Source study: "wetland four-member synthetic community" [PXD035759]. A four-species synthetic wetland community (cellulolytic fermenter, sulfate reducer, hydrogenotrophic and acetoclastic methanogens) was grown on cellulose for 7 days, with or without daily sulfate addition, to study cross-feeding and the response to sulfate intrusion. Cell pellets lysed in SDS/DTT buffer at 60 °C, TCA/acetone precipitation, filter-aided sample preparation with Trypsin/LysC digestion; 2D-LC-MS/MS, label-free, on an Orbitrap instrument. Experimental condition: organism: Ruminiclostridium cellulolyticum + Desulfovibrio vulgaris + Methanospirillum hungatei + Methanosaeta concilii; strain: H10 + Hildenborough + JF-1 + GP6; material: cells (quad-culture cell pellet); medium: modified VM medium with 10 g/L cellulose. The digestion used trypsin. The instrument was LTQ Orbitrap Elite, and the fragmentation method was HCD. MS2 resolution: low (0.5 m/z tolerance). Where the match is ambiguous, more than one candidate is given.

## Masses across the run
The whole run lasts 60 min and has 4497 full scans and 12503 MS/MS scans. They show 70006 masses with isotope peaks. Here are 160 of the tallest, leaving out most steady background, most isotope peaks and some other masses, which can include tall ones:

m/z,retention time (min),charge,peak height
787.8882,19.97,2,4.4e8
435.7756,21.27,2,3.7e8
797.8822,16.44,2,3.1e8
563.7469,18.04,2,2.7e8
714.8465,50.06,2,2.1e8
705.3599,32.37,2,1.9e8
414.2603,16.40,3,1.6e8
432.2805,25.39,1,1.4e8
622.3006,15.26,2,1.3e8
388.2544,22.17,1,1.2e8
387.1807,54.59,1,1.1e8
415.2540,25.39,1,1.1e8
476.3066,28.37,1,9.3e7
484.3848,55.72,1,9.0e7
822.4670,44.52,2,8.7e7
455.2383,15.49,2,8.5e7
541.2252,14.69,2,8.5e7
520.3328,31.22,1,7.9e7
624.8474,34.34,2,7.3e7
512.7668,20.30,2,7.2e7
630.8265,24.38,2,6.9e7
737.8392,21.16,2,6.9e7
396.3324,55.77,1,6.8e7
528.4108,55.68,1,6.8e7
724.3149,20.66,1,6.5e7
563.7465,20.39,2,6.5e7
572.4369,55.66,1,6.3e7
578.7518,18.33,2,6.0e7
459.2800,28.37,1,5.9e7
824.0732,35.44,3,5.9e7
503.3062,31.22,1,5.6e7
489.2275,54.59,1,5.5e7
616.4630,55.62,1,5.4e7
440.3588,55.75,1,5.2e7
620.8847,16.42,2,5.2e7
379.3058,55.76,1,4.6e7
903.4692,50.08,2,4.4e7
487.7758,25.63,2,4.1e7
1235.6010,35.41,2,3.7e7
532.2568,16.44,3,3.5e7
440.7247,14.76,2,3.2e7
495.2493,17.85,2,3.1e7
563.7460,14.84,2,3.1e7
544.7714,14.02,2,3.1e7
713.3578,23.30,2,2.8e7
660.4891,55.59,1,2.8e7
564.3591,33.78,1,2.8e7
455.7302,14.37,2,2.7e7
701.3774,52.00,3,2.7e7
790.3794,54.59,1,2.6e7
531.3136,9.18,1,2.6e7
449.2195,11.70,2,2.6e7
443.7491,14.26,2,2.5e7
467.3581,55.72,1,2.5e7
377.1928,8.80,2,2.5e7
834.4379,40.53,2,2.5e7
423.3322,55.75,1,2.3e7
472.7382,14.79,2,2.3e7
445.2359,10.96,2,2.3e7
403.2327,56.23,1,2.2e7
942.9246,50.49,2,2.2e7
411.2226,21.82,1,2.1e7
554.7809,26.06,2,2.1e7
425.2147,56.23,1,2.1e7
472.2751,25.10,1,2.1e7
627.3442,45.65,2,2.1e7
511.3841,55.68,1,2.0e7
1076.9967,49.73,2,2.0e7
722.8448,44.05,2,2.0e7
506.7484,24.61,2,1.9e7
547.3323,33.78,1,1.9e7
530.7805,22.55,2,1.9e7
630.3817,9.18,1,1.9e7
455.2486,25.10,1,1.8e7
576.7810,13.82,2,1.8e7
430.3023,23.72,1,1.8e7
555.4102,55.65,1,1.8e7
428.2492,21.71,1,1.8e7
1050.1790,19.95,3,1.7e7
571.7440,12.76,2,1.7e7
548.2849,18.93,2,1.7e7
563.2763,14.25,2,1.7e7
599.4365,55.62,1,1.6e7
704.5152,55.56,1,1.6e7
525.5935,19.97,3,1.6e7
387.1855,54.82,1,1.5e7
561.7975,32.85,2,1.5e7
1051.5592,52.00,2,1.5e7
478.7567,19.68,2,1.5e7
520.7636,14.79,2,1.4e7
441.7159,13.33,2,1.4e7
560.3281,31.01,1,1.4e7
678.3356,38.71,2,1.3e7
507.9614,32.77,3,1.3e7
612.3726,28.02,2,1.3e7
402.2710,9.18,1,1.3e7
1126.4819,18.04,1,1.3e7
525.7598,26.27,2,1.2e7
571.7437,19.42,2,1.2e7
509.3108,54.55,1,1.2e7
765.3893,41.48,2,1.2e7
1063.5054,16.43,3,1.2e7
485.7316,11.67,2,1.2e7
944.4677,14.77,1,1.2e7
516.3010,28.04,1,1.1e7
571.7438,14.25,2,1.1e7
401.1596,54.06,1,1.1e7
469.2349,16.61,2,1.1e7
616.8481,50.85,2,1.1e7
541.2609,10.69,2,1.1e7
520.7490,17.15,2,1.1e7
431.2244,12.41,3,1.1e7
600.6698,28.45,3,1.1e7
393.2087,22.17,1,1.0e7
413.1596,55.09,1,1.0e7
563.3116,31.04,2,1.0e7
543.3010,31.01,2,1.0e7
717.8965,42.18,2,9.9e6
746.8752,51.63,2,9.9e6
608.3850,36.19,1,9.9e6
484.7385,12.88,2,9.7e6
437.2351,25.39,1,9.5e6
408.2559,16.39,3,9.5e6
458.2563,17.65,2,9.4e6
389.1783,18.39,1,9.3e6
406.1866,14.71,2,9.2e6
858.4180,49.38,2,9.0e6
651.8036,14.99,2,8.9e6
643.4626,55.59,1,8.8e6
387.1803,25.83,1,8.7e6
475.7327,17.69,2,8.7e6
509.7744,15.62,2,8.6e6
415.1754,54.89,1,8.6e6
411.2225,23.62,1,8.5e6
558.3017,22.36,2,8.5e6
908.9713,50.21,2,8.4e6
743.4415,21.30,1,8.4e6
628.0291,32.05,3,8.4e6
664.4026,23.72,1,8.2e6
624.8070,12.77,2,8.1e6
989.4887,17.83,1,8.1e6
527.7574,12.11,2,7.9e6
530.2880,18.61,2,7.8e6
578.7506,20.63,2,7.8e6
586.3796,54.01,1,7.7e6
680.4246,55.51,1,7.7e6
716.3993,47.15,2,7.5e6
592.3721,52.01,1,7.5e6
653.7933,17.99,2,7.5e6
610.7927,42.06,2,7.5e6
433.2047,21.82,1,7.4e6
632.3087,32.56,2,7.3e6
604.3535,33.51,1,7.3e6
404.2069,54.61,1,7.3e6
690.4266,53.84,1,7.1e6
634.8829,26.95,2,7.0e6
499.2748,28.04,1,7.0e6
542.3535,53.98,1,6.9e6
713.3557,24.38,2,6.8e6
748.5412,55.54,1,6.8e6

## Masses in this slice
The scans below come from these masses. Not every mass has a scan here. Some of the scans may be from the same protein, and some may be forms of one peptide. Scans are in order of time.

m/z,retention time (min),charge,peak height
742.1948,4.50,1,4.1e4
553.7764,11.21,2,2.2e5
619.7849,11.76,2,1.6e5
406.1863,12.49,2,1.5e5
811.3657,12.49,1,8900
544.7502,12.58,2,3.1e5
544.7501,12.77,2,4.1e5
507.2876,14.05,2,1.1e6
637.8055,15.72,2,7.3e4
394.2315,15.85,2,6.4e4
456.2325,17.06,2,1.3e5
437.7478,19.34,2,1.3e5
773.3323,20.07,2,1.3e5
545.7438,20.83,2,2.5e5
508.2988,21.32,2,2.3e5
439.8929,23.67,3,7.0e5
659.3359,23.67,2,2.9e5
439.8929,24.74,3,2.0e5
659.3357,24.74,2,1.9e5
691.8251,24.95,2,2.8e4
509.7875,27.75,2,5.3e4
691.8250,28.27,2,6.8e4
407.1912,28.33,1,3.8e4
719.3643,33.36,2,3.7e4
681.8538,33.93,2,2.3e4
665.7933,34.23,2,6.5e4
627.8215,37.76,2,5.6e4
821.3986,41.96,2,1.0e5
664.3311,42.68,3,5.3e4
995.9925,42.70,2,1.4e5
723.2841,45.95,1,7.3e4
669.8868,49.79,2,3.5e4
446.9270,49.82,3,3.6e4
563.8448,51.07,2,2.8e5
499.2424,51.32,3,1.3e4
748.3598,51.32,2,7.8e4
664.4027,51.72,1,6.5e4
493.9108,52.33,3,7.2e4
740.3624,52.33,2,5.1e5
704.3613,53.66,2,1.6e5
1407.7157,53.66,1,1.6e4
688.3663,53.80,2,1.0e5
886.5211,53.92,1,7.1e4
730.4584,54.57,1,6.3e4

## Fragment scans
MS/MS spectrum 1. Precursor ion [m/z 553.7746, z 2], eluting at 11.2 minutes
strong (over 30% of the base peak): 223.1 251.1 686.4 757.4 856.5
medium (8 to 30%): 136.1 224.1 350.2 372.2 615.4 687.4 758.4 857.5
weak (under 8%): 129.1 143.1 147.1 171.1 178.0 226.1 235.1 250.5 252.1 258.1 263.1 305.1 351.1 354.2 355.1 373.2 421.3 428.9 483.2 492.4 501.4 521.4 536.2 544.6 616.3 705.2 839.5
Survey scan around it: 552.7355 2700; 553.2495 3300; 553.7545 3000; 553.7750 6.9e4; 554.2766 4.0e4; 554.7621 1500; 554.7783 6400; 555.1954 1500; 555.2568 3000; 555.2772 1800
Peaks accounted for: 147.1 (y1 +K) | 372.2 (y3 +PQ) | 501.4 (y4 +E) | 615.4 (y5 +N) | 686.4 (y6 +A) | 757.4 (y7 +A) | 856.5 (y8 +V) | 428.9 (y8++) | 251.1 (b2 +SY) | 350.2 (b3 +V) | 421.3 (b4 +A) | 492.4 (b5 +A) | 129.1 (y1-H2O) | 258.1 (y2-NH3) | 354.2 (y3-H2O) | 483.2 (y4-H2O) | 839.5 (y8-NH3) | 223.1 (a2) | 136.1 (Imm-Y) | 351.1 (b3 M+1) | 373.2 (y3 M+1) | 616.3 (y5 M+1) | 687.4 (y6 M+1) | 758.4 (y7 M+1) | 857.5 (y8 M+1)
Peptide call: SYVAANEPQK, 99%
Protein: Tetratricopeptide TPR_2 (Ccel_1448, B8I1X6)

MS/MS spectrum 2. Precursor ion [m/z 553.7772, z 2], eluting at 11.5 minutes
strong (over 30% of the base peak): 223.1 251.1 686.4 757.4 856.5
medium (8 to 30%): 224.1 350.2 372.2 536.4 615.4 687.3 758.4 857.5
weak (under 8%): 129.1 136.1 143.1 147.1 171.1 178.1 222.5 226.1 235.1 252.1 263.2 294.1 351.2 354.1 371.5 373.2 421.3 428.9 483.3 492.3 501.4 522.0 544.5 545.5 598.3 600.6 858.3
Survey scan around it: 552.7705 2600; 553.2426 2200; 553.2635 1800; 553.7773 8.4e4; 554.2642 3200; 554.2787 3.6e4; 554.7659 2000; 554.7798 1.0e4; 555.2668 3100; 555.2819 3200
The same precursor as scan 1 and at about the same time. The peaks in common include that scan's y1, y3, y4, y5, y6, y7, y8 and y8++.
Peaks accounted for: 147.1 (y1 +K) | 372.2 (y3 +PQ) | 501.4 (y4 +E) | 615.4 (y5 +N) | 686.4 (y6 +A) | 757.4 (y7 +A) | 856.5 (y8 +V) | 428.9 (y8++) | 251.1 (b2 +SY) | 350.2 (b3 +V) | 421.3 (b4 +A) | 492.3 (b5 +A) | 129.1 (y1-H2O) | 483.3 (y4-H2O) | 598.3 (y5-NH3) | 223.1 (a2) | 136.1 (Imm-Y) | 351.2 (b3 M+1) | 373.2 (y3 M+1) | 687.3 (y6 M+1) | 758.4 (y7 M+1) | 857.5 (y8 M+1)
Peptide call: SYVAANEPQK, 99%
Protein: Tetratricopeptide TPR_2 (Ccel_1448, B8I1X6)

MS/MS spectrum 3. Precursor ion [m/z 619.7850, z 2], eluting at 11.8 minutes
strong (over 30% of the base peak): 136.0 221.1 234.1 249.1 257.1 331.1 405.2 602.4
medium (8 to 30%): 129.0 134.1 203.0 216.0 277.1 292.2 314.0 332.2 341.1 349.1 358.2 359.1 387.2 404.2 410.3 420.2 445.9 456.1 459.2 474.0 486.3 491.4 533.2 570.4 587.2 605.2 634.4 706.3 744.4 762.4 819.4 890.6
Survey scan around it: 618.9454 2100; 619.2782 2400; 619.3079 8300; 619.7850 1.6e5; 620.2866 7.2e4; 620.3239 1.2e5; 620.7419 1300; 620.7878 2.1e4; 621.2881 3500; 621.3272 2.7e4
Peaks accounted for: 134.1 (y1 +D) | 221.1 (y2 +S) | 349.1 (y3 +Q) | 420.2 (y4 +A) | 605.2 (y6 +QG) | 706.3 (y7 +T) | 277.1 (b2 +IY) | 405.2 (b3 +Q) | 533.2 (b4 +Q) | 634.4 (b5 +T) | 762.4 (b6 +Q) | 819.4 (b7 +G) | 203.0 (y2-H2O) | 331.1 (y3-H2O) | 459.2 (y5-H2O) | 587.2 (y6-H2O) | 387.2 (b3-H2O) | 744.4 (b6-H2O) | 249.1 (a2) | 136.0 (Imm-Y)
Peptide call: IYQQTQGAQSD, 99%
Protein: Chaperone protein DnaK (dnaK, B8I305)

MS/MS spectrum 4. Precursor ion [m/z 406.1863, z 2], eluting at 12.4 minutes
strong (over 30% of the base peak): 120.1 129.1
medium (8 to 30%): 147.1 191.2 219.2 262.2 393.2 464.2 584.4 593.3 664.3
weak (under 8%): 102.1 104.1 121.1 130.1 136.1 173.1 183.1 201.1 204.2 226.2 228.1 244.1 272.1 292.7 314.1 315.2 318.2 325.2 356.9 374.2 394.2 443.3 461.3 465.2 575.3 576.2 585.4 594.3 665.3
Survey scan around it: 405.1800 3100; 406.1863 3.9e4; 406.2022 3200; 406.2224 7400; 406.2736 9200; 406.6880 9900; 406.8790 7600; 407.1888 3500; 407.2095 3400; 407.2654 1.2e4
Peaks accounted for: 147.1 (y1 +K) | 262.2 (y2 +D) | 393.2 (y3 +M) | 464.2 (y4 +A) | 593.3 (y5 +E) | 664.3 (y6 +A) | 219.2 (b2 +FA) | 665.3 (b6) | 129.1 (y1-H2O) | 244.1 (y2-H2O) | 575.3 (y5-H2O) | 201.1 (b2-H2O) | 191.2 (a2) | 104.1 (Imm-M) | 394.2 (y3 M+1) | 465.2 (y4 M+1) | 594.3 (y5 M+1)
Peptide call: FAEAMDK, 98%
Protein: UPF0210 protein Ccel_1722 (Ccel_1722, B8I2T0)

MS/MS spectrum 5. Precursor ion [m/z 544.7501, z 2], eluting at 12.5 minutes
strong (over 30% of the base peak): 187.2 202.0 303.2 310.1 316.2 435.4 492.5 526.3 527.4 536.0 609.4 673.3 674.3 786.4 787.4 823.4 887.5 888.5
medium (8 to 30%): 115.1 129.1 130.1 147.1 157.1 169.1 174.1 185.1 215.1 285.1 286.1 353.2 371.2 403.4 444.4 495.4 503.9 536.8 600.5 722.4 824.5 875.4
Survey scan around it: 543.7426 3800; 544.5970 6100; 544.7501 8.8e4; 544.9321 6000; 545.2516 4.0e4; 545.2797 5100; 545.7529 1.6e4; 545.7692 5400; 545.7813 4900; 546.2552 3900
Peaks accounted for: 147.1 (y1 +K) | 310.1 (y2 +Y) | 526.3 (y4 +SE) | 673.3 (y5 +M(+15.99)) | 786.4 (y6 +L) | 887.5 (y7 +T) | 444.4 (y7++) | 202.0 (b2 +SN) | 303.2 (b3 +T) | 129.1 (y1-H2O) | 130.1 (y1-NH3) | 185.1 (b2-NH3) | 285.1 (b3-H2O) | 174.1 (a2) | 536.0 (precursor-H2O++) | 674.3 (y5 M+1) | 787.4 (y6 M+1) | 888.5 (y7 M+1)
Peptide call: SNTLM(+15.99)SEYK, 99%
Protein: Uncharacterized protein (Ccel_1698, B8I2Q6)

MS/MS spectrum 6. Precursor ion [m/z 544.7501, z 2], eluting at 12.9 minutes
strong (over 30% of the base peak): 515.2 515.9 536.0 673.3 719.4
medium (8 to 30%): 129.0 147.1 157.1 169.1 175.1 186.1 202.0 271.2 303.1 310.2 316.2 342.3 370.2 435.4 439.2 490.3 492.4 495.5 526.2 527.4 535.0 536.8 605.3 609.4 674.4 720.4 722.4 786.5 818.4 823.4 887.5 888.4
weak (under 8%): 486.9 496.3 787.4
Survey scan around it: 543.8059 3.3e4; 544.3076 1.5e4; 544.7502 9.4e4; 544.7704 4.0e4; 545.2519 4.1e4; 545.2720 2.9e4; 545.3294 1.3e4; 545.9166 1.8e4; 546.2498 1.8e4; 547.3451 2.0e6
The same precursor as scan 5 and at about the same time. Shared peaks include scan 5's b2, b3, y1, y2, y4, y5, y6 and y7.
Peaks accounted for: 147.1 (y1 +K) | 310.2 (y2 +Y) | 439.2 (y3 +E) | 526.2 (y4 +S) | 673.3 (y5 +M(+15.99)) | 786.5 (y6 +L) | 887.5 (y7 +T) | 202.0 (b2 +SN) | 303.1 (b3 +T) | 536.0 (precursor-H2O++) | 674.4 (y5 M+1) | 787.4 (y6 M+1) | 888.4 (y7 M+1)
Peptide call: SNTLM(+15.99)SEYK, 99%
Protein: Uncharacterized protein (Ccel_1698, B8I2Q6)

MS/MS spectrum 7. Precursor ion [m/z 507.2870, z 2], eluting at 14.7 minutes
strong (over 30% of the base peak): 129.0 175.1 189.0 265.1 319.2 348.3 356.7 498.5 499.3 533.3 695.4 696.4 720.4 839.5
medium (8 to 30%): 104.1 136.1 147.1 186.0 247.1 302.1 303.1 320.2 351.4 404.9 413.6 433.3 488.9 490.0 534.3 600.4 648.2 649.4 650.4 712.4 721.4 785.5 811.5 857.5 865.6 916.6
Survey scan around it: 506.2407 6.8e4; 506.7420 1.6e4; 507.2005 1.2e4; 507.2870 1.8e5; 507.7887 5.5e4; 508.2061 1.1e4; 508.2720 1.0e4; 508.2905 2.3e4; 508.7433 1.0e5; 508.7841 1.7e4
Peaks accounted for: 175.1 (y1 +R) | 712.4 (y6) | 356.7 (y6++) | 189.0 (b2 +MG) | 302.1 (b3 +L) | 839.5 (b8) | 695.4 (y6-NH3) | 865.6 (y8-NH3) | 498.5 (precursor-H2O++) | 696.4 (y6-NH3 M+1)
Peptide call: MGLPVRGQR, 80%
Protein: Small ribosomal subunit protein uS13 (rpsM, B8I805), if the peptide is right

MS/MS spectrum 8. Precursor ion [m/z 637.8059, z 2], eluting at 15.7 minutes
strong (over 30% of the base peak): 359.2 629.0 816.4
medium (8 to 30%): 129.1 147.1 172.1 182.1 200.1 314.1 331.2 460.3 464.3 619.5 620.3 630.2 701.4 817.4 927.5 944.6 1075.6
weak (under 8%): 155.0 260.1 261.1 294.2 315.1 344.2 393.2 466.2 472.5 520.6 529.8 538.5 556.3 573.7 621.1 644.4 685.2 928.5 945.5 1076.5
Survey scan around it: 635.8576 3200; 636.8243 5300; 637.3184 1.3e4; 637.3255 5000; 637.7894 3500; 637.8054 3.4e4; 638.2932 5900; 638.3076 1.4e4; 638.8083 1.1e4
Peaks accounted for: 147.1 (y1 +K) | 359.2 (y3 +PD) | 460.3 (y4 +T) | 701.4 (y7 +AGL) | 816.4 (y8 +D) | 944.6 (y9 +Q) | 1075.6 (y10 +M) | 538.5 (y10++) | 573.7 (y11++ +A) | 200.1 (b2 +QA) | 331.2 (b3 +M) | 129.1 (y1-H2O) | 927.5 (y9-NH3) | 182.1 (b2-H2O) | 314.1 (b3-NH3) | 556.3 (b5-H2O) | 685.2 (b7-NH3) | 172.1 (a2) | 629.0 (precursor-H2O++) | 817.4 (y8 M+1) | 928.5 (y9-NH3 M+1) | 945.5 (y9 M+1) | 1076.5 (y10 M+1)
Peptide call: QAMQDAGLTPDK, 99%
Protein: Chaperone protein DnaK (dnaK, B8I305)

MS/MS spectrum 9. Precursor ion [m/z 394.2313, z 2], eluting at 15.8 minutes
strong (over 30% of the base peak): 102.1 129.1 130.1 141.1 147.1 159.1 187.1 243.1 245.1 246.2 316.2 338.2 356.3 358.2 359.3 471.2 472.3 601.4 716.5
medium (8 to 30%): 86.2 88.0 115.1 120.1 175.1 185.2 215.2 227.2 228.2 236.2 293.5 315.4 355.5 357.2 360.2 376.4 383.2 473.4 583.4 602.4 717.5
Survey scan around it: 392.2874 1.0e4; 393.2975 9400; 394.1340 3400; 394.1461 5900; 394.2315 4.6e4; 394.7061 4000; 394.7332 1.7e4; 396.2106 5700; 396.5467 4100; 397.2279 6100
Peaks accounted for: 147.1 (y1 +K) | 246.2 (y2 +V) | 472.3 (y4 +IL) | 601.4 (y5 +E) | 716.5 (y6 +N(+0.98)) | 187.1 (b2 +AN(+0.98)) | 316.2 (b3 +E) | 129.1 (y1-H2O) | 583.4 (y5-H2O) | 159.1 (a2) | 86.2 (Imm-L/I) | 473.4 (y4 M+1) | 602.4 (y5 M+1) | 717.5 (y6 M+1)
Peptide call: AN(+0.98)EILVK, 99%
Protein: Small ribosomal subunit protein uS13 (rpsM, B8I805)

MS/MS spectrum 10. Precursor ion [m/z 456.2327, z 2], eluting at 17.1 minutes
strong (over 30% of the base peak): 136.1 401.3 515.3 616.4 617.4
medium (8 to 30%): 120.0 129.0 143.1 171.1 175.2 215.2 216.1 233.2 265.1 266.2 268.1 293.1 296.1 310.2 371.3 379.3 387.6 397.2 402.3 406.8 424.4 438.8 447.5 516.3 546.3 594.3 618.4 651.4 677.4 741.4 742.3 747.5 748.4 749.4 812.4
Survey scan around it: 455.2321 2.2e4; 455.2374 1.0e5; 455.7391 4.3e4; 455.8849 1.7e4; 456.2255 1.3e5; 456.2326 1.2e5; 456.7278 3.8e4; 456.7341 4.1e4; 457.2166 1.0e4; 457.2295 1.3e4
Peaks accounted for: 175.2 (y1 +R) | 401.3 (y3 +PE) | 515.3 (y4 +N) | 616.4 (y5 +T) | 296.1 (b3 +(-17.03)-QAI) | 397.2 (b4 +T) | 379.3 (b4-H2O) | 268.1 (a3) | 447.5 (precursor-H2O++) | 402.3 (y3 M+1) | 516.3 (y4 M+1)
Peptide call: (-17.03)-QAITNPER, 60%
Protein: Chaperone protein DnaK (dnaK, B8I305), if the peptide is right

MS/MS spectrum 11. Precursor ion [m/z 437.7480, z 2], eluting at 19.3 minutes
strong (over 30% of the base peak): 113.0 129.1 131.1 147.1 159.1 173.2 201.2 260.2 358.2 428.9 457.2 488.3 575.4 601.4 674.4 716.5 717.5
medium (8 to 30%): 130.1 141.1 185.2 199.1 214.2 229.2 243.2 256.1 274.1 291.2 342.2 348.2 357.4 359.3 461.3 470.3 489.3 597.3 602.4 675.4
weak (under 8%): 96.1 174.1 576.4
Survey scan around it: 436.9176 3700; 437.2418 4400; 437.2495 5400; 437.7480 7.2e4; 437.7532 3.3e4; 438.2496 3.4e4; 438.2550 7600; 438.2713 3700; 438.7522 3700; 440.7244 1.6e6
Peaks accounted for: 147.1 (y1 +K) | 260.2 (y2 +I) | 359.3 (y3 +V) | 488.3 (y4 +E) | 601.4 (y5 +I) | 716.5 (y6 +D) | 159.1 (b2 +GT) | 274.1 (b3 +D) | 129.1 (y1-H2O) | 243.2 (y2-NH3) | 342.2 (y3-NH3) | 470.3 (y4-H2O) | 141.1 (b2-H2O) | 256.1 (b3-H2O) | 597.3 (b6-H2O) | 131.1 (a2) | 428.9 (precursor-H2O++) | 489.3 (y4 M+1) | 602.4 (y5 M+1) | 717.5 (y6 M+1)
Peptide call: GTDIEVIK, 99%
Protein: Chaperone protein DnaK (dnaK, B8I305)

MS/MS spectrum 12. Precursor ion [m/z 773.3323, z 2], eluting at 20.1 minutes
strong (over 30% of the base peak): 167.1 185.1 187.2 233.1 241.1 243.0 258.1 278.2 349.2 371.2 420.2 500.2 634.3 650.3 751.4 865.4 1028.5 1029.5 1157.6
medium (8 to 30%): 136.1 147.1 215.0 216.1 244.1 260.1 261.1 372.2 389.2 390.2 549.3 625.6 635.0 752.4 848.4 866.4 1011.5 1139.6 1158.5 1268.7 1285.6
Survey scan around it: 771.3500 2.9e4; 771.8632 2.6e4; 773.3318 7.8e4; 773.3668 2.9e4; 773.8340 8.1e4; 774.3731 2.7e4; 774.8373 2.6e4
Peaks accounted for: 147.1 (y1 +K) | 278.2 (y2 +M) | 349.2 (y3 +A) | 420.2 (y4 +A) | 549.3 (y5 +E) | 650.3 (y6 +T) | 751.4 (y7 +T) | 865.4 (y8 +N) | 1028.5 (y9 +Y) | 1157.6 (y10 +E) | 1285.6 (y11 +Q) | 261.1 (b2 +EM) | 389.2 (b3 +Q) | 260.1 (y2-H2O) | 848.4 (y8-NH3) | 1011.5 (y9-NH3) | 1139.6 (y10-H2O) | 243.0 (b2-H2O) | 371.2 (b3-H2O) | 500.2 (b4-H2O) | 233.1 (a2) | 136.1 (Imm-Y) | 752.4 (y7 M+1) | 866.4 (y8 M+1) | 1029.5 (y9 M+1) | 1158.5 (y10 M+1)
Peptide call: EMQEYNTTEAAMK, 99%
Protein: Uncharacterized protein (Ccel_1698, B8I2Q6)

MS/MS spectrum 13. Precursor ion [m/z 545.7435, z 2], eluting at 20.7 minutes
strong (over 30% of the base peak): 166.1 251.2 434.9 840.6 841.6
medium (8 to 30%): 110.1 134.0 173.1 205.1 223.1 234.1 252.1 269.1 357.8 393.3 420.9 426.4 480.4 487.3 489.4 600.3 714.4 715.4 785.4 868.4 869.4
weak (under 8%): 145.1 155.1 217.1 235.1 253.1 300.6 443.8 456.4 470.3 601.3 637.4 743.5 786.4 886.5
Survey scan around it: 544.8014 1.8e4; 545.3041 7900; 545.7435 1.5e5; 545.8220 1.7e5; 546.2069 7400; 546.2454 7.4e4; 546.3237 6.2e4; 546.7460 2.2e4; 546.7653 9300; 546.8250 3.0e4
Peaks accounted for: 134.0 (y1 +D) | 205.1 (y2 +A) | 253.1 (b2 +HD) | 487.3 (b4 +SF) | 600.3 (b5 +I) | 714.4 (b6 +N) | 357.8 (b6++) | 785.4 (b7 +A) | 393.3 (b7++) | 886.5 (b8 +T) | 443.8 (b8++) | 868.4 (b8-H2O) | 434.9 (b8-H2O++) | 601.3 (b5 M+1) | 715.4 (b6 M+1) | 786.4 (b7 M+1)
Peptide call: HDSFINATAD, 99%
Protein: Glutamine synthetase catalytic region (Ccel_0561, B8I719)

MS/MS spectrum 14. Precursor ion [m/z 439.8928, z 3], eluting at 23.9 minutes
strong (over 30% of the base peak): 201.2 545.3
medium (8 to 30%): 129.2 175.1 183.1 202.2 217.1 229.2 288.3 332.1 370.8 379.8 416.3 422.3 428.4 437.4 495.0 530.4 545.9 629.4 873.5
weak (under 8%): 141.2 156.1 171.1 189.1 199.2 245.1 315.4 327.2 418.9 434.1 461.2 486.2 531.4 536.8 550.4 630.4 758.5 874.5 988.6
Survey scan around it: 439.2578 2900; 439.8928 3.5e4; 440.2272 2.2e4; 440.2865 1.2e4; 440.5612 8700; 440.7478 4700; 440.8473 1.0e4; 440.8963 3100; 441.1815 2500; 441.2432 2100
Peaks accounted for: 175.1 (y1 +R) | 288.3 (y2 +I) | 416.3 (y3 +K) | 530.4 (y4 +N) | 629.4 (y5 +V) | 315.4 (y5++) | 758.5 (y6 +E) | 379.8 (y6++) | 873.5 (y7 +D) | 437.4 (y7++) | 988.6 (y8 +D) | 495.0 (y8++) | 545.3 (y9++ +T) | 229.2 (b2 +DL) | 370.8 (y6-H2O++) | 428.4 (y7-H2O++) | 201.2 (a2) | 434.1 (precursor-H2O+++) | 531.4 (y4 M+1) | 630.4 (y5 M+1) | 874.5 (y7 M+1)
Peptide call: DLTDDEVNKIR, 99%
Protein: Small ribosomal subunit protein uS13 (rpsM, B8I805)

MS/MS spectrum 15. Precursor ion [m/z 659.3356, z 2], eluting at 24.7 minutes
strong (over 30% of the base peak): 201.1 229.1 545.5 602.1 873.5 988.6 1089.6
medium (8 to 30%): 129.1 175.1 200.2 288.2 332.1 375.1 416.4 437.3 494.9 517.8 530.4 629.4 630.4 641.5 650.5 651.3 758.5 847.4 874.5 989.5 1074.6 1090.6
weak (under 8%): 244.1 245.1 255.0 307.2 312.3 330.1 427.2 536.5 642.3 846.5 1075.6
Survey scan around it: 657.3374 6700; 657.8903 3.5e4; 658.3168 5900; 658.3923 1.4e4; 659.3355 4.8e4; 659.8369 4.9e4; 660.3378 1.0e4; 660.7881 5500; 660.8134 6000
Same neutral mass as scan 14, in a different charge state. Recurring here: scan 14's y4, y5, y6, y7, y7++, y8, y8++ and y9++.
Peaks accounted for: 175.1 (y1 +R) | 288.2 (y2 +I) | 416.4 (y3 +K) | 530.4 (y4 +N) | 629.4 (y5 +V) | 758.5 (y6 +E) | 873.5 (y7 +D) | 437.3 (y7++) | 988.6 (y8 +D) | 494.9 (y8++) | 1089.6 (y9 +T) | 545.5 (y9++) | 602.1 (y10++ +L) | 229.1 (b2 +DL) | 330.1 (b3 +T) | 536.5 (y9-H2O++) | 312.3 (b3-H2O) | 427.2 (b4-H2O) | 201.1 (a2) | 650.5 (precursor-H2O++) | 630.4 (y5 M+1) | 874.5 (y7 M+1) | 989.5 (y8 M+1) | 1090.6 (y9 M+1)
Peptide call: DLTDDEVNKIR, 99%
Protein: Small ribosomal subunit protein uS13 (rpsM, B8I805)

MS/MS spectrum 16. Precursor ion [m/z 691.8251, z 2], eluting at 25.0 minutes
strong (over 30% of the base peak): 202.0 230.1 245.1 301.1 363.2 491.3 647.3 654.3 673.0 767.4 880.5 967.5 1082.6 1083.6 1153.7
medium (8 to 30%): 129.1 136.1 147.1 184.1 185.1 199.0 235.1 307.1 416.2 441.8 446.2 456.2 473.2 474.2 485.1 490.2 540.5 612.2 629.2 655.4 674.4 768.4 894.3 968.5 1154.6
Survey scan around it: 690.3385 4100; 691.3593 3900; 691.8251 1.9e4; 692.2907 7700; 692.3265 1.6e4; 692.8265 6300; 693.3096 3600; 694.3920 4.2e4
Peaks accounted for: 147.1 (y1 +K) | 363.2 (y3 +SE) | 491.3 (y4 +Q) | 654.3 (y5 +Y) | 767.4 (y6 +I) | 880.5 (y7 +L) | 967.5 (y8 +S) | 1082.6 (y9 +D) | 1153.7 (y10 +A) | 230.1 (b2 +NN(+0.98)) | 301.1 (b3 +A) | 416.2 (b4 +D) | 129.1 (y1-H2O) | 473.2 (y4-H2O) | 485.1 (b5-H2O) | 202.0 (a2) | 136.1 (Imm-Y) | 655.4 (y5 M+1) | 768.4 (y6 M+1) | 968.5 (y8 M+1) | 1083.6 (y9 M+1) | 1154.6 (y10 M+1)
Peptide call: NN(+0.98)ADSLIYQSEK, 50% / N(+0.98)NADSLIYQSEK, 45%
Protein: Chaperone protein DnaK (dnaK, B8I305)

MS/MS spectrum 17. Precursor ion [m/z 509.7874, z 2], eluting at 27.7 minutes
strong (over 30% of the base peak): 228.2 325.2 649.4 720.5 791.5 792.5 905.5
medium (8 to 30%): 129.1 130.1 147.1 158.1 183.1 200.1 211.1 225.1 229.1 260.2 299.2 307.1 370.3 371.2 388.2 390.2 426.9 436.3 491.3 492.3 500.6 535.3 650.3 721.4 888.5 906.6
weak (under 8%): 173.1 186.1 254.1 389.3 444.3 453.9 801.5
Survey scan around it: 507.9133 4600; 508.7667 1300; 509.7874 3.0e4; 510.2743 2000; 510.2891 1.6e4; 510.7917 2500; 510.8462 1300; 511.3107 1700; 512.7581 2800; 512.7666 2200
Peaks accounted for: 147.1 (y1 +K) | 260.2 (y2 +L) | 388.2 (y3 +Q) | 535.3 (y4 +F) | 649.4 (y5 +N) | 325.2 (y5++) | 720.5 (y6 +A) | 791.5 (y7 +A) | 905.5 (y8 +N) | 228.2 (b2 +LN) | 299.2 (b3 +A) | 129.1 (y1-H2O) | 130.1 (y1-NH3) | 371.2 (y3-NH3) | 888.5 (y8-NH3) | 211.1 (b2-NH3) | 200.1 (a2) | 370.3 (b4 or y3-H2O) | 500.6 (precursor-H2O++) | 650.3 (y5 M+1) | 721.4 (y6 M+1) | 792.5 (y7 M+1) | 906.6 (y8 M+1)
Peptide call: LNAANFQLK, 99%
Protein: Tetratricopeptide TPR_2 (Ccel_1448, B8I1X6)

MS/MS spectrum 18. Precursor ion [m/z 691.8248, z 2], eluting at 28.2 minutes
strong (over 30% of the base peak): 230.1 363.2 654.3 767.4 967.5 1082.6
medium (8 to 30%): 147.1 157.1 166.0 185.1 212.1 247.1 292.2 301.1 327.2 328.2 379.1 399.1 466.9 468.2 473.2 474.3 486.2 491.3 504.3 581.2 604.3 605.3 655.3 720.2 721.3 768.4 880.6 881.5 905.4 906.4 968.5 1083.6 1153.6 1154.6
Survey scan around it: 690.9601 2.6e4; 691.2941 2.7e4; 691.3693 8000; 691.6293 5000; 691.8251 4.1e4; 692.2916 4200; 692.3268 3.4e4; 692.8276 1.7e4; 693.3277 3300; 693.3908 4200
Peaks accounted for: 147.1 (y1 +K) | 363.2 (y3 +SE) | 491.3 (y4 +Q) | 654.3 (y5 +Y) | 767.4 (y6 +I) | 880.6 (y7 +L) | 967.5 (y8 +S) | 1082.6 (y9 +D) | 1153.6 (y10 +A) | 230.1 (b2 +NN(+0.98)) | 301.1 (b3 +A) | 473.2 (y4-H2O) | 474.3 (y4-NH3) | 212.1 (b2-H2O) | 399.1 (b4-NH3) | 486.2 (b5-NH3) | 655.3 (y5 M+1) | 768.4 (y6 M+1) | 881.5 (y7 M+1) | 968.5 (y8 M+1) | 1083.6 (y9 M+1) | 1154.6 (y10 M+1)
Peptide call: NN(+0.98)ADSLIYQSEK, 90% / N(+0.98)NADSLIYQSEK, 10%
Protein: Chaperone protein DnaK (dnaK, B8I305)

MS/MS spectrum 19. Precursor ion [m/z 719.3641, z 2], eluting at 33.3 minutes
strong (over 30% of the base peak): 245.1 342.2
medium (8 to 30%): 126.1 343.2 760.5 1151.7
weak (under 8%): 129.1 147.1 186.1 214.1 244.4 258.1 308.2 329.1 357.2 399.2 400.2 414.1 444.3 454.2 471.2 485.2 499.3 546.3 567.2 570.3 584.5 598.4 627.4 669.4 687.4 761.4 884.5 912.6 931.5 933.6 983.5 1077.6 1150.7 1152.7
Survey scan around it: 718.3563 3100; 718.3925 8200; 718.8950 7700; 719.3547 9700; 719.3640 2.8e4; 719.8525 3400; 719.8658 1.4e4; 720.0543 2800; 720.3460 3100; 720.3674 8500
Peaks accounted for: 245.1 (y2 +PE) | 342.2 (y3 +P) | 258.1 (b3 +GEA) | 329.1 (b4 +A) | 400.2 (b5 +A) | 499.3 (b6 +V) | 570.3 (b7 +A) | 627.4 (b8 +G) | 884.5 (b10 +EQ) | 983.5 (b11 +V) | 471.2 (a6)
Peptide call: GEAAAVAGEQVLPPE, 99%
Protein: Uncharacterized protein (MCON_2346, F4BY65, Methanothrix soehngenii)

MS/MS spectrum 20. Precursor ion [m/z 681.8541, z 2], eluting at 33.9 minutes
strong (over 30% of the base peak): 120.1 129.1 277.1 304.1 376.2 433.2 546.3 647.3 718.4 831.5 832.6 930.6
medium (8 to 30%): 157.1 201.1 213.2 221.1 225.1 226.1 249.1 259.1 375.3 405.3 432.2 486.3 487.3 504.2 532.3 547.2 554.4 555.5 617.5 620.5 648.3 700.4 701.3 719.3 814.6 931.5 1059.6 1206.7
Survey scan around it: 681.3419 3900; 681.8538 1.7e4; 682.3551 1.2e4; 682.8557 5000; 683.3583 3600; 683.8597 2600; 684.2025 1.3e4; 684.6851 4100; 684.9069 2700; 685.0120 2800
Peaks accounted for: 375.3 (y3 +NNK) | 432.2 (y4 +G) | 546.3 (y5 +N) | 647.3 (y6 +T) | 718.4 (y7 +A) | 831.5 (y8 +L) | 930.6 (y9 +V) | 1059.6 (y10 +E) | 1206.7 (y11 +F) | 157.1 (b2 +GV) | 304.1 (b3 +F) | 433.2 (b4 +E) | 532.3 (b5 +V) | 700.4 (y7-H2O) | 129.1 (a2) | 405.3 (a4) | 120.1 (Imm-F) | 547.2 (y5 M+1) | 648.3 (y6 M+1) | 719.3 (y7 M+1) | 832.6 (y8 M+1)
Peptide call: GVFEVLATNGNNK, 99%
Protein: Chaperone protein DnaK (dnaK, B8I305)

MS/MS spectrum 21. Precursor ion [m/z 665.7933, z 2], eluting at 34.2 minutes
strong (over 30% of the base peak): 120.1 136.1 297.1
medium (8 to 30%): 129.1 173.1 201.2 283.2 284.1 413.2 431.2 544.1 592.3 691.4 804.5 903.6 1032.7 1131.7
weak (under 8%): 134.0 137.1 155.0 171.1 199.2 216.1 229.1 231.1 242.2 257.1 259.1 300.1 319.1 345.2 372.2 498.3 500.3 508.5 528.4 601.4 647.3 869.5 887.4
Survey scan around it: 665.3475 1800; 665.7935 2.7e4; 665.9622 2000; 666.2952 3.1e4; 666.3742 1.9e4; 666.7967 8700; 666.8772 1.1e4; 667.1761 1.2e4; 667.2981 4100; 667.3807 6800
Peaks accounted for: 134.0 (y1 +D) | 297.1 (y2 +Y) | 173.1 (b2 +AT) | 431.2 (b4 +EE) | 887.4 (b8) | 155.0 (b2-H2O) | 413.2 (b4-H2O) | 869.5 (b8-H2O) | 120.1 (Imm-F) | 136.1 (Imm-Y)
Peptide call: ATEELQQSFYD, 99%
Protein: Chaperone protein DnaK (dnaK, B8I305)

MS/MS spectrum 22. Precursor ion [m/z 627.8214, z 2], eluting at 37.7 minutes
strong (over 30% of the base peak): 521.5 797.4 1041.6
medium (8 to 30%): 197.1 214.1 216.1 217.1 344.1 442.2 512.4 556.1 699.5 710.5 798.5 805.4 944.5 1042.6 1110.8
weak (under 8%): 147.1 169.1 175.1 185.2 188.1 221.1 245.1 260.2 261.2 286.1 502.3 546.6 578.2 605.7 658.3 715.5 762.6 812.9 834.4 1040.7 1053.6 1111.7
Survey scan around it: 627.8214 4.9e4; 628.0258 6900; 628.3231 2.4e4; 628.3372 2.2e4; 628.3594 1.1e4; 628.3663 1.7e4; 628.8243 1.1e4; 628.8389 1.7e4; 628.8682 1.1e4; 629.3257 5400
Peaks accounted for: 147.1 (y1 +K) | 260.2 (y2 +I) | 710.5 (y6) | 797.4 (y7 +S) | 944.5 (y8 +F) | 1041.6 (y9 +P) | 521.5 (y9++) | 214.1 (b2 +VN) | 512.4 (y9-H2O++) | 197.1 (b2-NH3) | 798.5 (y7 M+1) | 1042.6 (y9 M+1)
Peptide call: VNPFSSSEFIK, 99%
Protein: UPF0210 protein Ccel_1722 (Ccel_1722, B8I2T0)

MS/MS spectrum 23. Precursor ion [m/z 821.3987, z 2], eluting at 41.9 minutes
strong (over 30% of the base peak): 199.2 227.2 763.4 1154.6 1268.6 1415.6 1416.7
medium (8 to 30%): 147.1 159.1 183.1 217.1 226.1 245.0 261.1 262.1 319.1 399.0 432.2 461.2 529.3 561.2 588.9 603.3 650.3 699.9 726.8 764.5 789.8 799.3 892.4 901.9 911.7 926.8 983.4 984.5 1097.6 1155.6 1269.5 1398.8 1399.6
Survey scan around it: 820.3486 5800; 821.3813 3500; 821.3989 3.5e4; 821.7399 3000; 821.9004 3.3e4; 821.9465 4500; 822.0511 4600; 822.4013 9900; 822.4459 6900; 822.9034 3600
Peaks accounted for: 147.1 (y1 +K) | 432.2 (y3 +WV) | 561.2 (y4 +E) | 763.4 (y6 +SD) | 983.4 (y8 +GY) | 1097.6 (y9 +N) | 1154.6 (y10 +G) | 1268.6 (y11 +N) | 1415.6 (y12 +F) | 227.2 (b2 +II) | 199.2 (a2) | 159.1 (Imm-W) | 764.5 (y6 M+1) | 984.5 (y8 M+1) | 1155.6 (y10 M+1) | 1269.5 (y11 M+1) | 1416.7 (y12 M+1)
Peptide call: IIFNGNGYSDEWVK, 99%
Protein: Glutamine synthetase catalytic region (Ccel_0561, B8I719)

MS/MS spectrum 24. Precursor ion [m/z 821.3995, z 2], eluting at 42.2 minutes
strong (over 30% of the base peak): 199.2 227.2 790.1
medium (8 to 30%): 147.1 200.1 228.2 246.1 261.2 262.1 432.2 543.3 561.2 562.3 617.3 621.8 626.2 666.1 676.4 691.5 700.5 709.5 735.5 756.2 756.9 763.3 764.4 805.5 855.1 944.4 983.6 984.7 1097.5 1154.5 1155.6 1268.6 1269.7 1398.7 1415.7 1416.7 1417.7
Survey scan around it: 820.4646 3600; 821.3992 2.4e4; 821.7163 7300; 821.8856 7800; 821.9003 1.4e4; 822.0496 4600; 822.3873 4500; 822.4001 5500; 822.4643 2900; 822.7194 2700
Same precursor as scan 23 and at about the same time. The peaks in common include scan 23's y3, y4, y6, y8, y9, y10, y11 and y12.
Peaks accounted for: 147.1 (y1 +K) | 246.1 (y2 +V) | 432.2 (y3 +W) | 561.2 (y4 +E) | 676.4 (y5 +D) | 763.3 (y6 +S) | 983.6 (y8 +GY) | 1097.5 (y9 +N) | 1154.5 (y10 +G) | 1268.6 (y11 +N) | 1415.7 (y12 +F) | 227.2 (b2 +II) | 543.3 (y4-H2O) | 1398.7 (y12-NH3) | 199.2 (a2) | 984.7 (y8 M+1) | 1155.6 (y10 M+1) | 1269.7 (y11 M+1) | 1416.7 (y12 M+1)
Peptide call: IIFNGNGYSDEWVK, 99%
Protein: Glutamine synthetase catalytic region (Ccel_0561, B8I719)

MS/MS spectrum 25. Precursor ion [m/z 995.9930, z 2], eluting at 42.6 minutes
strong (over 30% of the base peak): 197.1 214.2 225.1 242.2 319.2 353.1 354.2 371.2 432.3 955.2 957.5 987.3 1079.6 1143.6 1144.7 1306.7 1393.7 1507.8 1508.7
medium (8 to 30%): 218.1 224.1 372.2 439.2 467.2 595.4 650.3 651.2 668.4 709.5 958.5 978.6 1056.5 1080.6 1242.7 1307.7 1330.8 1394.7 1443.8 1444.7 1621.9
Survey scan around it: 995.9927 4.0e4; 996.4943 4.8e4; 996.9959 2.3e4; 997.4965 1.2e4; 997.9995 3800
Peaks accounted for: 218.1 (y2 +AK) | 319.2 (y3 +T) | 432.3 (y4 +L) | 595.4 (y5 +Y) | 709.5 (y6 +N) | 957.5 (y8 +TM(+15.99)) | 1056.5 (y9 +V) | 1143.6 (y10 +S) | 1306.7 (y11 +Y) | 1393.7 (y12 +S) | 1507.8 (y13 +N) | 242.2 (b2 +QL) | 371.2 (b3 +E) | 224.1 (b2-H2O) | 225.1 (b2-NH3) | 353.1 (b3-H2O) | 354.2 (b3-NH3) | 467.2 (b4-NH3) | 668.4 (b6-NH3) | 214.2 (a2) | 987.3 (precursor-H2O++) | 372.2 (b3 M+1) | 958.5 (y8 M+1) | 1144.7 (y10 M+1) | 1307.7 (y11 M+1) | 1394.7 (y12 M+1) | 1508.7 (y13 M+1)
Peptide call: QLEINSYSVTM(+15.99)NYLTAK, 99%
Protein: Uncharacterized protein (Ccel_1698, B8I2Q6)

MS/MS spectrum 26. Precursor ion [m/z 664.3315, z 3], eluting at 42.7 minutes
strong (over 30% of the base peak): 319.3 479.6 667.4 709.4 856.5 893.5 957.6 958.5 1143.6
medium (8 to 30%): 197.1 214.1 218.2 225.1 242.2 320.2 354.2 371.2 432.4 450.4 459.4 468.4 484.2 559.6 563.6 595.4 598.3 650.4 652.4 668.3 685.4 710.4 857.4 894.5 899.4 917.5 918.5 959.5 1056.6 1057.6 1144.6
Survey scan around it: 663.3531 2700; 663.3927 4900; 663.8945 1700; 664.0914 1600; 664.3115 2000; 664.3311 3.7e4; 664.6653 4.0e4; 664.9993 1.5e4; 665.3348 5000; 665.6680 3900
The same neutral mass as scan 25, at another charge and at about the same time. Shared peaks include that scan's y2, y3, y4, y5, y6, y8, y9 and y10.
Peaks accounted for: 218.2 (y2 +AK) | 319.3 (y3 +T) | 432.4 (y4 +L) | 595.4 (y5 +Y) | 709.4 (y6 +N) | 856.5 (y7 +M(+15.99)) | 957.6 (y8 +T) | 479.6 (y8++) | 1056.6 (y9 +V) | 1143.6 (y10 +S) | 242.2 (b2 +QL) | 371.2 (b3 +E) | 484.2 (b4 +I) | 598.3 (b5 +N) | 685.4 (b6 +S) | 468.4 (b8++ +YS) | 563.6 (y10-H2O++) | 225.1 (b2-NH3) | 354.2 (b3-NH3) | 667.4 (b6-H2O) | 917.5 (b8-H2O) | 459.4 (b8-H2O++) | 559.6 (b10-H2O++) | 214.1 (a2) | 710.4 (y6 M+1) | 857.4 (y7 M+1) | 958.5 (y8 M+1) | 1144.6 (y10 M+1)
Peptide call: QLEINSYSVTM(+15.99)NYLTAK, 99%
Protein: Uncharacterized protein (Ccel_1698, B8I2Q6)

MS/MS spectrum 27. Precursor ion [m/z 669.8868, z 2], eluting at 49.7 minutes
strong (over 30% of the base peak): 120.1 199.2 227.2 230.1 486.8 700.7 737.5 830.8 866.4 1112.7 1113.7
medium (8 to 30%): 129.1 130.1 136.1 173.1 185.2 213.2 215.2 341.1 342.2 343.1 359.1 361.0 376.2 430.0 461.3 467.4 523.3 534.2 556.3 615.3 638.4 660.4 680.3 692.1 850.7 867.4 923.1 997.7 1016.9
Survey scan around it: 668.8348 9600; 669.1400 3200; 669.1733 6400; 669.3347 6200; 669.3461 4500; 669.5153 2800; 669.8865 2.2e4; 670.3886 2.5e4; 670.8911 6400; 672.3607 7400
Peaks accounted for: 523.3 (y4) | 638.4 (y5 +D) | 737.5 (y6 +V) | 997.7 (y8 +FL) | 1112.7 (y9 +D) | 227.2 (b2 +II) | 342.2 (b3 +D) | 129.1 (y1-H2O) | 199.2 (a2) | 461.3 (a4) | 120.1 (Imm-F) | 1113.7 (y9 M+1)
Peptide call: IIDFLVDTFKK, 99%
Protein: Chaperone protein DnaK (dnaK, B8I305)

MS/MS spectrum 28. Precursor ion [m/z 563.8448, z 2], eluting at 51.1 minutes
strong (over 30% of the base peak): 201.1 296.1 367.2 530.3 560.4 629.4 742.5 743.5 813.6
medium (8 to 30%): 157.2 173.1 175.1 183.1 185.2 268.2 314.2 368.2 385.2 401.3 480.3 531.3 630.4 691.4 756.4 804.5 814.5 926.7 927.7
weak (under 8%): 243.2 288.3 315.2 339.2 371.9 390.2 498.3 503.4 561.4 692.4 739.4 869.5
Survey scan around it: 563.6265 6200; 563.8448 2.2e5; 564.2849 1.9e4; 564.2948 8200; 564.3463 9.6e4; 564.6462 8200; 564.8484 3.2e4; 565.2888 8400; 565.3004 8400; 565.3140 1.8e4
Peaks accounted for: 175.1 (y1 +R) | 288.3 (y2 +L) | 401.3 (y3 +L) | 530.3 (y4 +E) | 629.4 (y5 +V) | 742.5 (y6 +L) | 371.9 (y6++) | 813.6 (y7 +A) | 926.7 (y8 +L) | 201.1 (b2 +EA) | 314.2 (b3 +L) | 385.2 (b4 +A) | 498.3 (b5 +L) | 157.2 (y1-H2O) | 183.1 (b2-H2O) | 296.1 (b3-H2O) | 367.2 (b4-H2O) | 480.3 (b5-H2O) | 173.1 (a2) | 368.2 (b4-H2O M+1) | 531.3 (y4 M+1) | 630.4 (y5 M+1) | 743.5 (y6 M+1) | 814.5 (y7 M+1) | 927.7 (y8 M+1)
Peptide call: EALALVELLR, 99%
Protein: Anti-sigma-W factor RsiW (Ccel_2076, B8I3Y8)

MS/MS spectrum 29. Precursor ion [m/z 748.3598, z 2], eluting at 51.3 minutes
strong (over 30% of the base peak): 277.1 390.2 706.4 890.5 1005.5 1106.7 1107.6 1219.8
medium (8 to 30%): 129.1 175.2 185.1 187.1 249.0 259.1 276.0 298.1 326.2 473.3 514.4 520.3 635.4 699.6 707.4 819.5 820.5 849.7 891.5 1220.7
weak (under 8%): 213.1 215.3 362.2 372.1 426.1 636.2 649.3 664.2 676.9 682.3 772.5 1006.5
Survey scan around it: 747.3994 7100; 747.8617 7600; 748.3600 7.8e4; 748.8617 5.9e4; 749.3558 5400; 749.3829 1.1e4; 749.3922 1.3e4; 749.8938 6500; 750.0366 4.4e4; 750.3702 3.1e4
Peaks accounted for: 175.2 (y1 +R) | 520.3 (y4 +MLT) | 635.4 (y5 +D) | 706.4 (y6 +A) | 819.5 (y7 +I) | 890.5 (y8 +A) | 1005.5 (y9 +D) | 1106.7 (y10 +T) | 1219.8 (y11 +I) | 277.1 (b2 +M(+15.99)Q(+0.98)) | 390.2 (b3 +I) | 259.1 (b2-H2O) | 372.1 (b3-H2O) | 473.3 (b4-H2O) | 772.5 (b7-H2O) | 249.0 (a2) | 362.2 (a3) | 649.3 (a6) | 707.4 (y6 M+1) | 820.5 (y7 M+1) | 891.5 (y8 M+1) | 1006.5 (y9 M+1)
Peptide call: M(+15.99)Q(+0.98)ITDAIADMLTR, 99%
Protein: Small ribosomal subunit protein uS8 (rpsH, B8I7Z3)

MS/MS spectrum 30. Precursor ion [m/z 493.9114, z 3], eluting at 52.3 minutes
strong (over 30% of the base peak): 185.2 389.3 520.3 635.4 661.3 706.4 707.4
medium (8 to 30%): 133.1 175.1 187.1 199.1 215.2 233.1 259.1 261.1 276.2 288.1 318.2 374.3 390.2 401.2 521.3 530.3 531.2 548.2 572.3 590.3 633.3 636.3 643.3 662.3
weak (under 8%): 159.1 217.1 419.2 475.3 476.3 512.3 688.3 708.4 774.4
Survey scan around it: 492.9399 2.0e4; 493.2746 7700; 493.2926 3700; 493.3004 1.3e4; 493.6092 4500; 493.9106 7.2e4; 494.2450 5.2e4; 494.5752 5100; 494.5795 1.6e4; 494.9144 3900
Against scan 29, the neutral mass is about 15.99 Da lighter. The peaks in common include scan 29's y1, y4, y5 and y6. Moved by the same mass: that scan's b2 to 261.1, b3 to 374.3.
Peaks accounted for: 175.1 (y1 +R) | 276.2 (y2 +T) | 389.3 (y3 +L) | 520.3 (y4 +M) | 635.4 (y5 +D) | 318.2 (y5++) | 706.4 (y6 +A) | 261.1 (b2 +MQ(+0.98)) | 374.3 (b3 +I) | 475.3 (b4 +T) | 590.3 (b5 +D) | 661.3 (b6 +A) | 774.4 (b7 +I) | 688.3 (y6-H2O) | 401.2 (y7-H2O++) | 572.3 (b5-H2O) | 643.3 (b6-H2O) | 233.1 (a2) | 390.2 (y3 M+1) | 521.3 (y4 M+1) | 636.3 (y5 M+1) | 662.3 (b6 M+1) | 707.4 (y6 M+1)
Peptide call: MQ(+0.98)ITDAIADMLTR, 95%
Protein: Small ribosomal subunit protein uS8 (rpsH, B8I7Z3)

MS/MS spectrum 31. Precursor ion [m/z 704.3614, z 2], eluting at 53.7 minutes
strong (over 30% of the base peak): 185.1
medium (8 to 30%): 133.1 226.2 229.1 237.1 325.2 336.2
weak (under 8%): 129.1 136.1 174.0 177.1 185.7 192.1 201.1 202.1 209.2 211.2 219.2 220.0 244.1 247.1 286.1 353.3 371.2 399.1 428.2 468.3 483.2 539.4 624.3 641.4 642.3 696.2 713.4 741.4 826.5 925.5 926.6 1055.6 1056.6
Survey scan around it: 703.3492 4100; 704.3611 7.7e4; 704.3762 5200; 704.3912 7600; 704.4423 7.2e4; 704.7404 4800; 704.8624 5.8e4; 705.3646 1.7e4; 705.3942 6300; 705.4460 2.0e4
Peaks accounted for: 237.1 (y1 +W(+31.99)) | 336.2 (y2 +V) | 483.2 (y3 +F) | 229.1 (b2 +VE) | 286.1 (b3 +G) | 399.1 (b4 +I) | 642.3 (b7 +GGE) | 741.4 (b8 +V) | 925.5 (b10 +LA) | 219.2 (y1-H2O) | 325.2 (y5-H2O++) | 211.2 (b2-H2O) | 624.3 (b7-H2O) | 201.1 (a2) | 371.2 (a4) | 713.4 (a8) | 826.5 (a9)
Peptide call: VEGIGGEVLAFVW(+31.99), 90%
Protein: Small ribosomal subunit protein uS8 (rpsH, B8I7Z3)

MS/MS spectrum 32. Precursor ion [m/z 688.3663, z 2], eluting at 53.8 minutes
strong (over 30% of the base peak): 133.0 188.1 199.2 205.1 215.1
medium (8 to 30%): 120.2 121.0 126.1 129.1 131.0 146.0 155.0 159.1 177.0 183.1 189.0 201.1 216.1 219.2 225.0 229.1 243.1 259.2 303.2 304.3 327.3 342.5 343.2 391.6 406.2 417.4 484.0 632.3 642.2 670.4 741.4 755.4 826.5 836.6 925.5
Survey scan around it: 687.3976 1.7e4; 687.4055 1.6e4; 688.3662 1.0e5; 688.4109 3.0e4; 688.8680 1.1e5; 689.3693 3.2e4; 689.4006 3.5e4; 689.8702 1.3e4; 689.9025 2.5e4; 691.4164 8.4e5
Relative to scan 31, the neutral mass is about 31.99 Da lighter. Shared peaks include scan 31's b2, b7, b8 and b10. Moved by the same mass: scan 31's y1 to 205.1.
Peaks accounted for: 205.1 (y1 +W) | 229.1 (b2 +VE) | 642.2 (b7) | 741.4 (b8 +V) | 925.5 (b10 +LA) | 201.1 (a2) | 159.1 (Imm-W)
Peptide call: VEGIGGEVLAFVW, 95%
Protein: Small ribosomal subunit protein uS8 (rpsH, B8I7Z3)

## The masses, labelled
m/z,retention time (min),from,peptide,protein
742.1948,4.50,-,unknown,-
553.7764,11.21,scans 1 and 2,SYVAANEPQK,Tetratricopeptide TPR_2 (B8I1X6)
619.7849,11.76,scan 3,IYQQTQGAQSD,dnaK
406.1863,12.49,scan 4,FAEAMDK,Ccel_1722
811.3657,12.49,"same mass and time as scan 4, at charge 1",FAEAMDK,Ccel_1722
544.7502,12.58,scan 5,SNTLM(+15.99)SEYK,Uncharacterized protein (B8I2Q6)
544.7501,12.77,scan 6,SNTLM(+15.99)SEYK,Uncharacterized protein (B8I2Q6)
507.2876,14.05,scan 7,MGLPVRGQR (uncertain),"rpsM, if the peptide is right"
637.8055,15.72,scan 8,QAMQDAGLTPDK,dnaK
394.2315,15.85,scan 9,AN(+0.98)EILVK,rpsM
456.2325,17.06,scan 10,(-17.03)-QAITNPER (uncertain),"dnaK, if the peptide is right"
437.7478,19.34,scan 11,GTDIEVIK,dnaK
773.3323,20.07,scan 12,EMQEYNTTEAAMK,Uncharacterized protein (B8I2Q6)
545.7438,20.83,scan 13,HDSFINATAD,Glutamine synthetase catalytic region (B8I719)
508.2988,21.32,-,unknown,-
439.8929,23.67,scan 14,DLTDDEVNKIR,rpsM
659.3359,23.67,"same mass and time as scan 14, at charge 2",DLTDDEVNKIR,rpsM
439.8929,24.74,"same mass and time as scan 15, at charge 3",DLTDDEVNKIR,rpsM
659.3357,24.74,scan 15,DLTDDEVNKIR,rpsM
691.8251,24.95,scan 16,NN(+0.98)ADSLIYQSEK (site uncertain),dnaK
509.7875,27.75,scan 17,LNAANFQLK,Tetratricopeptide TPR_2 (B8I1X6)
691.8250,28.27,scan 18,NN(+0.98)ADSLIYQSEK (site uncertain),dnaK
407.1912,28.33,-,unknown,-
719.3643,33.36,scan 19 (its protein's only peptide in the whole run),GEAAAVAGEQVLPPE,Uncharacterized protein (F4BY65) (rests on one peptide)
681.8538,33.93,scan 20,GVFEVLATNGNNK,dnaK
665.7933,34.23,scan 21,ATEELQQSFYD,dnaK
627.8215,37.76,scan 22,VNPFSSSEFIK,Ccel_1722
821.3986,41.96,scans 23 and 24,IIFNGNGYSDEWVK,Glutamine synthetase catalytic region (B8I719)
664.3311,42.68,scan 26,QLEINSYSVTM(+15.99)NYLTAK,Uncharacterized protein (B8I2Q6)
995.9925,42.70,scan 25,QLEINSYSVTM(+15.99)NYLTAK,Uncharacterized protein (B8I2Q6)
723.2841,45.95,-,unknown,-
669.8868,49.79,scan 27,IIDFLVDTFKK,dnaK
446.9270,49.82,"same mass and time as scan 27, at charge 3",IIDFLVDTFKK,dnaK
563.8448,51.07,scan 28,EALALVELLR,Anti-sigma-W factor RsiW (B8I3Y8)
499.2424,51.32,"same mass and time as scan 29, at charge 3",M(+15.99)Q(+0.98)ITDAIADMLTR,rpsH
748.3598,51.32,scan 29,M(+15.99)Q(+0.98)ITDAIADMLTR,rpsH
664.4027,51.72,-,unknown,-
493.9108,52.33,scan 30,MQ(+0.98)ITDAIADMLTR,rpsH
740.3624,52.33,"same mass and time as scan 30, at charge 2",MQ(+0.98)ITDAIADMLTR,rpsH
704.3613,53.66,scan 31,VEGIGGEVLAFVW(+31.99),rpsH
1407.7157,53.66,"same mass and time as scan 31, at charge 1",VEGIGGEVLAFVW(+31.99),rpsH
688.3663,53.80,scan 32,VEGIGGEVLAFVW,rpsH
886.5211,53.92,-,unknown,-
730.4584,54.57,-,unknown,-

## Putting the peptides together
- Scans 1, 2 and 17: 2 peptides of Tetratricopeptide TPR_2 (Ccel_1448, B8I1X6). These scans cover residues 227-235 and 336-345 of its 374 residues.
- Scans 3, 8, 11, 16, 18, 20, 21 and 27: 7 peptides of Chaperone protein DnaK (dnaK, B8I305). These scans cover residues 185-197, 207-217, 293-304, 508-519, 549-556, 558-568 and 573-583 of its 616 residues. Scan 10 may belong here too.
- Scans 4 and 22: 2 peptides of UPF0210 protein Ccel_1722 (Ccel_1722, B8I2T0). These scans cover residues 96-102 and 428-438 of its 452 residues.
- Scans 5, 6, 12, 25 and 26: 3 peptides of Uncharacterized protein (Ccel_1698, B8I2Q6). These scans cover residues 19-31, 36-44 and 74-90 of its 128 residues.
- Scans 9, 14 and 15: 2 peptides of Small ribosomal subunit protein uS13 (rpsM, B8I805). These scans cover residues 30-36 and 47-57 of its 122 residues. Scan 7 may belong here too.
- Scans 13, 23 and 24: 2 peptides of Glutamine synthetase catalytic region (Ccel_0561, B8I719). These scans cover residues 79-88 and 503-516 of its 697 residues.
- Scans 29, 30, 31 and 32: 2 peptides of Small ribosomal subunit protein uS8 (rpsH, B8I7Z3). These scans cover residues 1-13 and 119-131 of its 131 residues.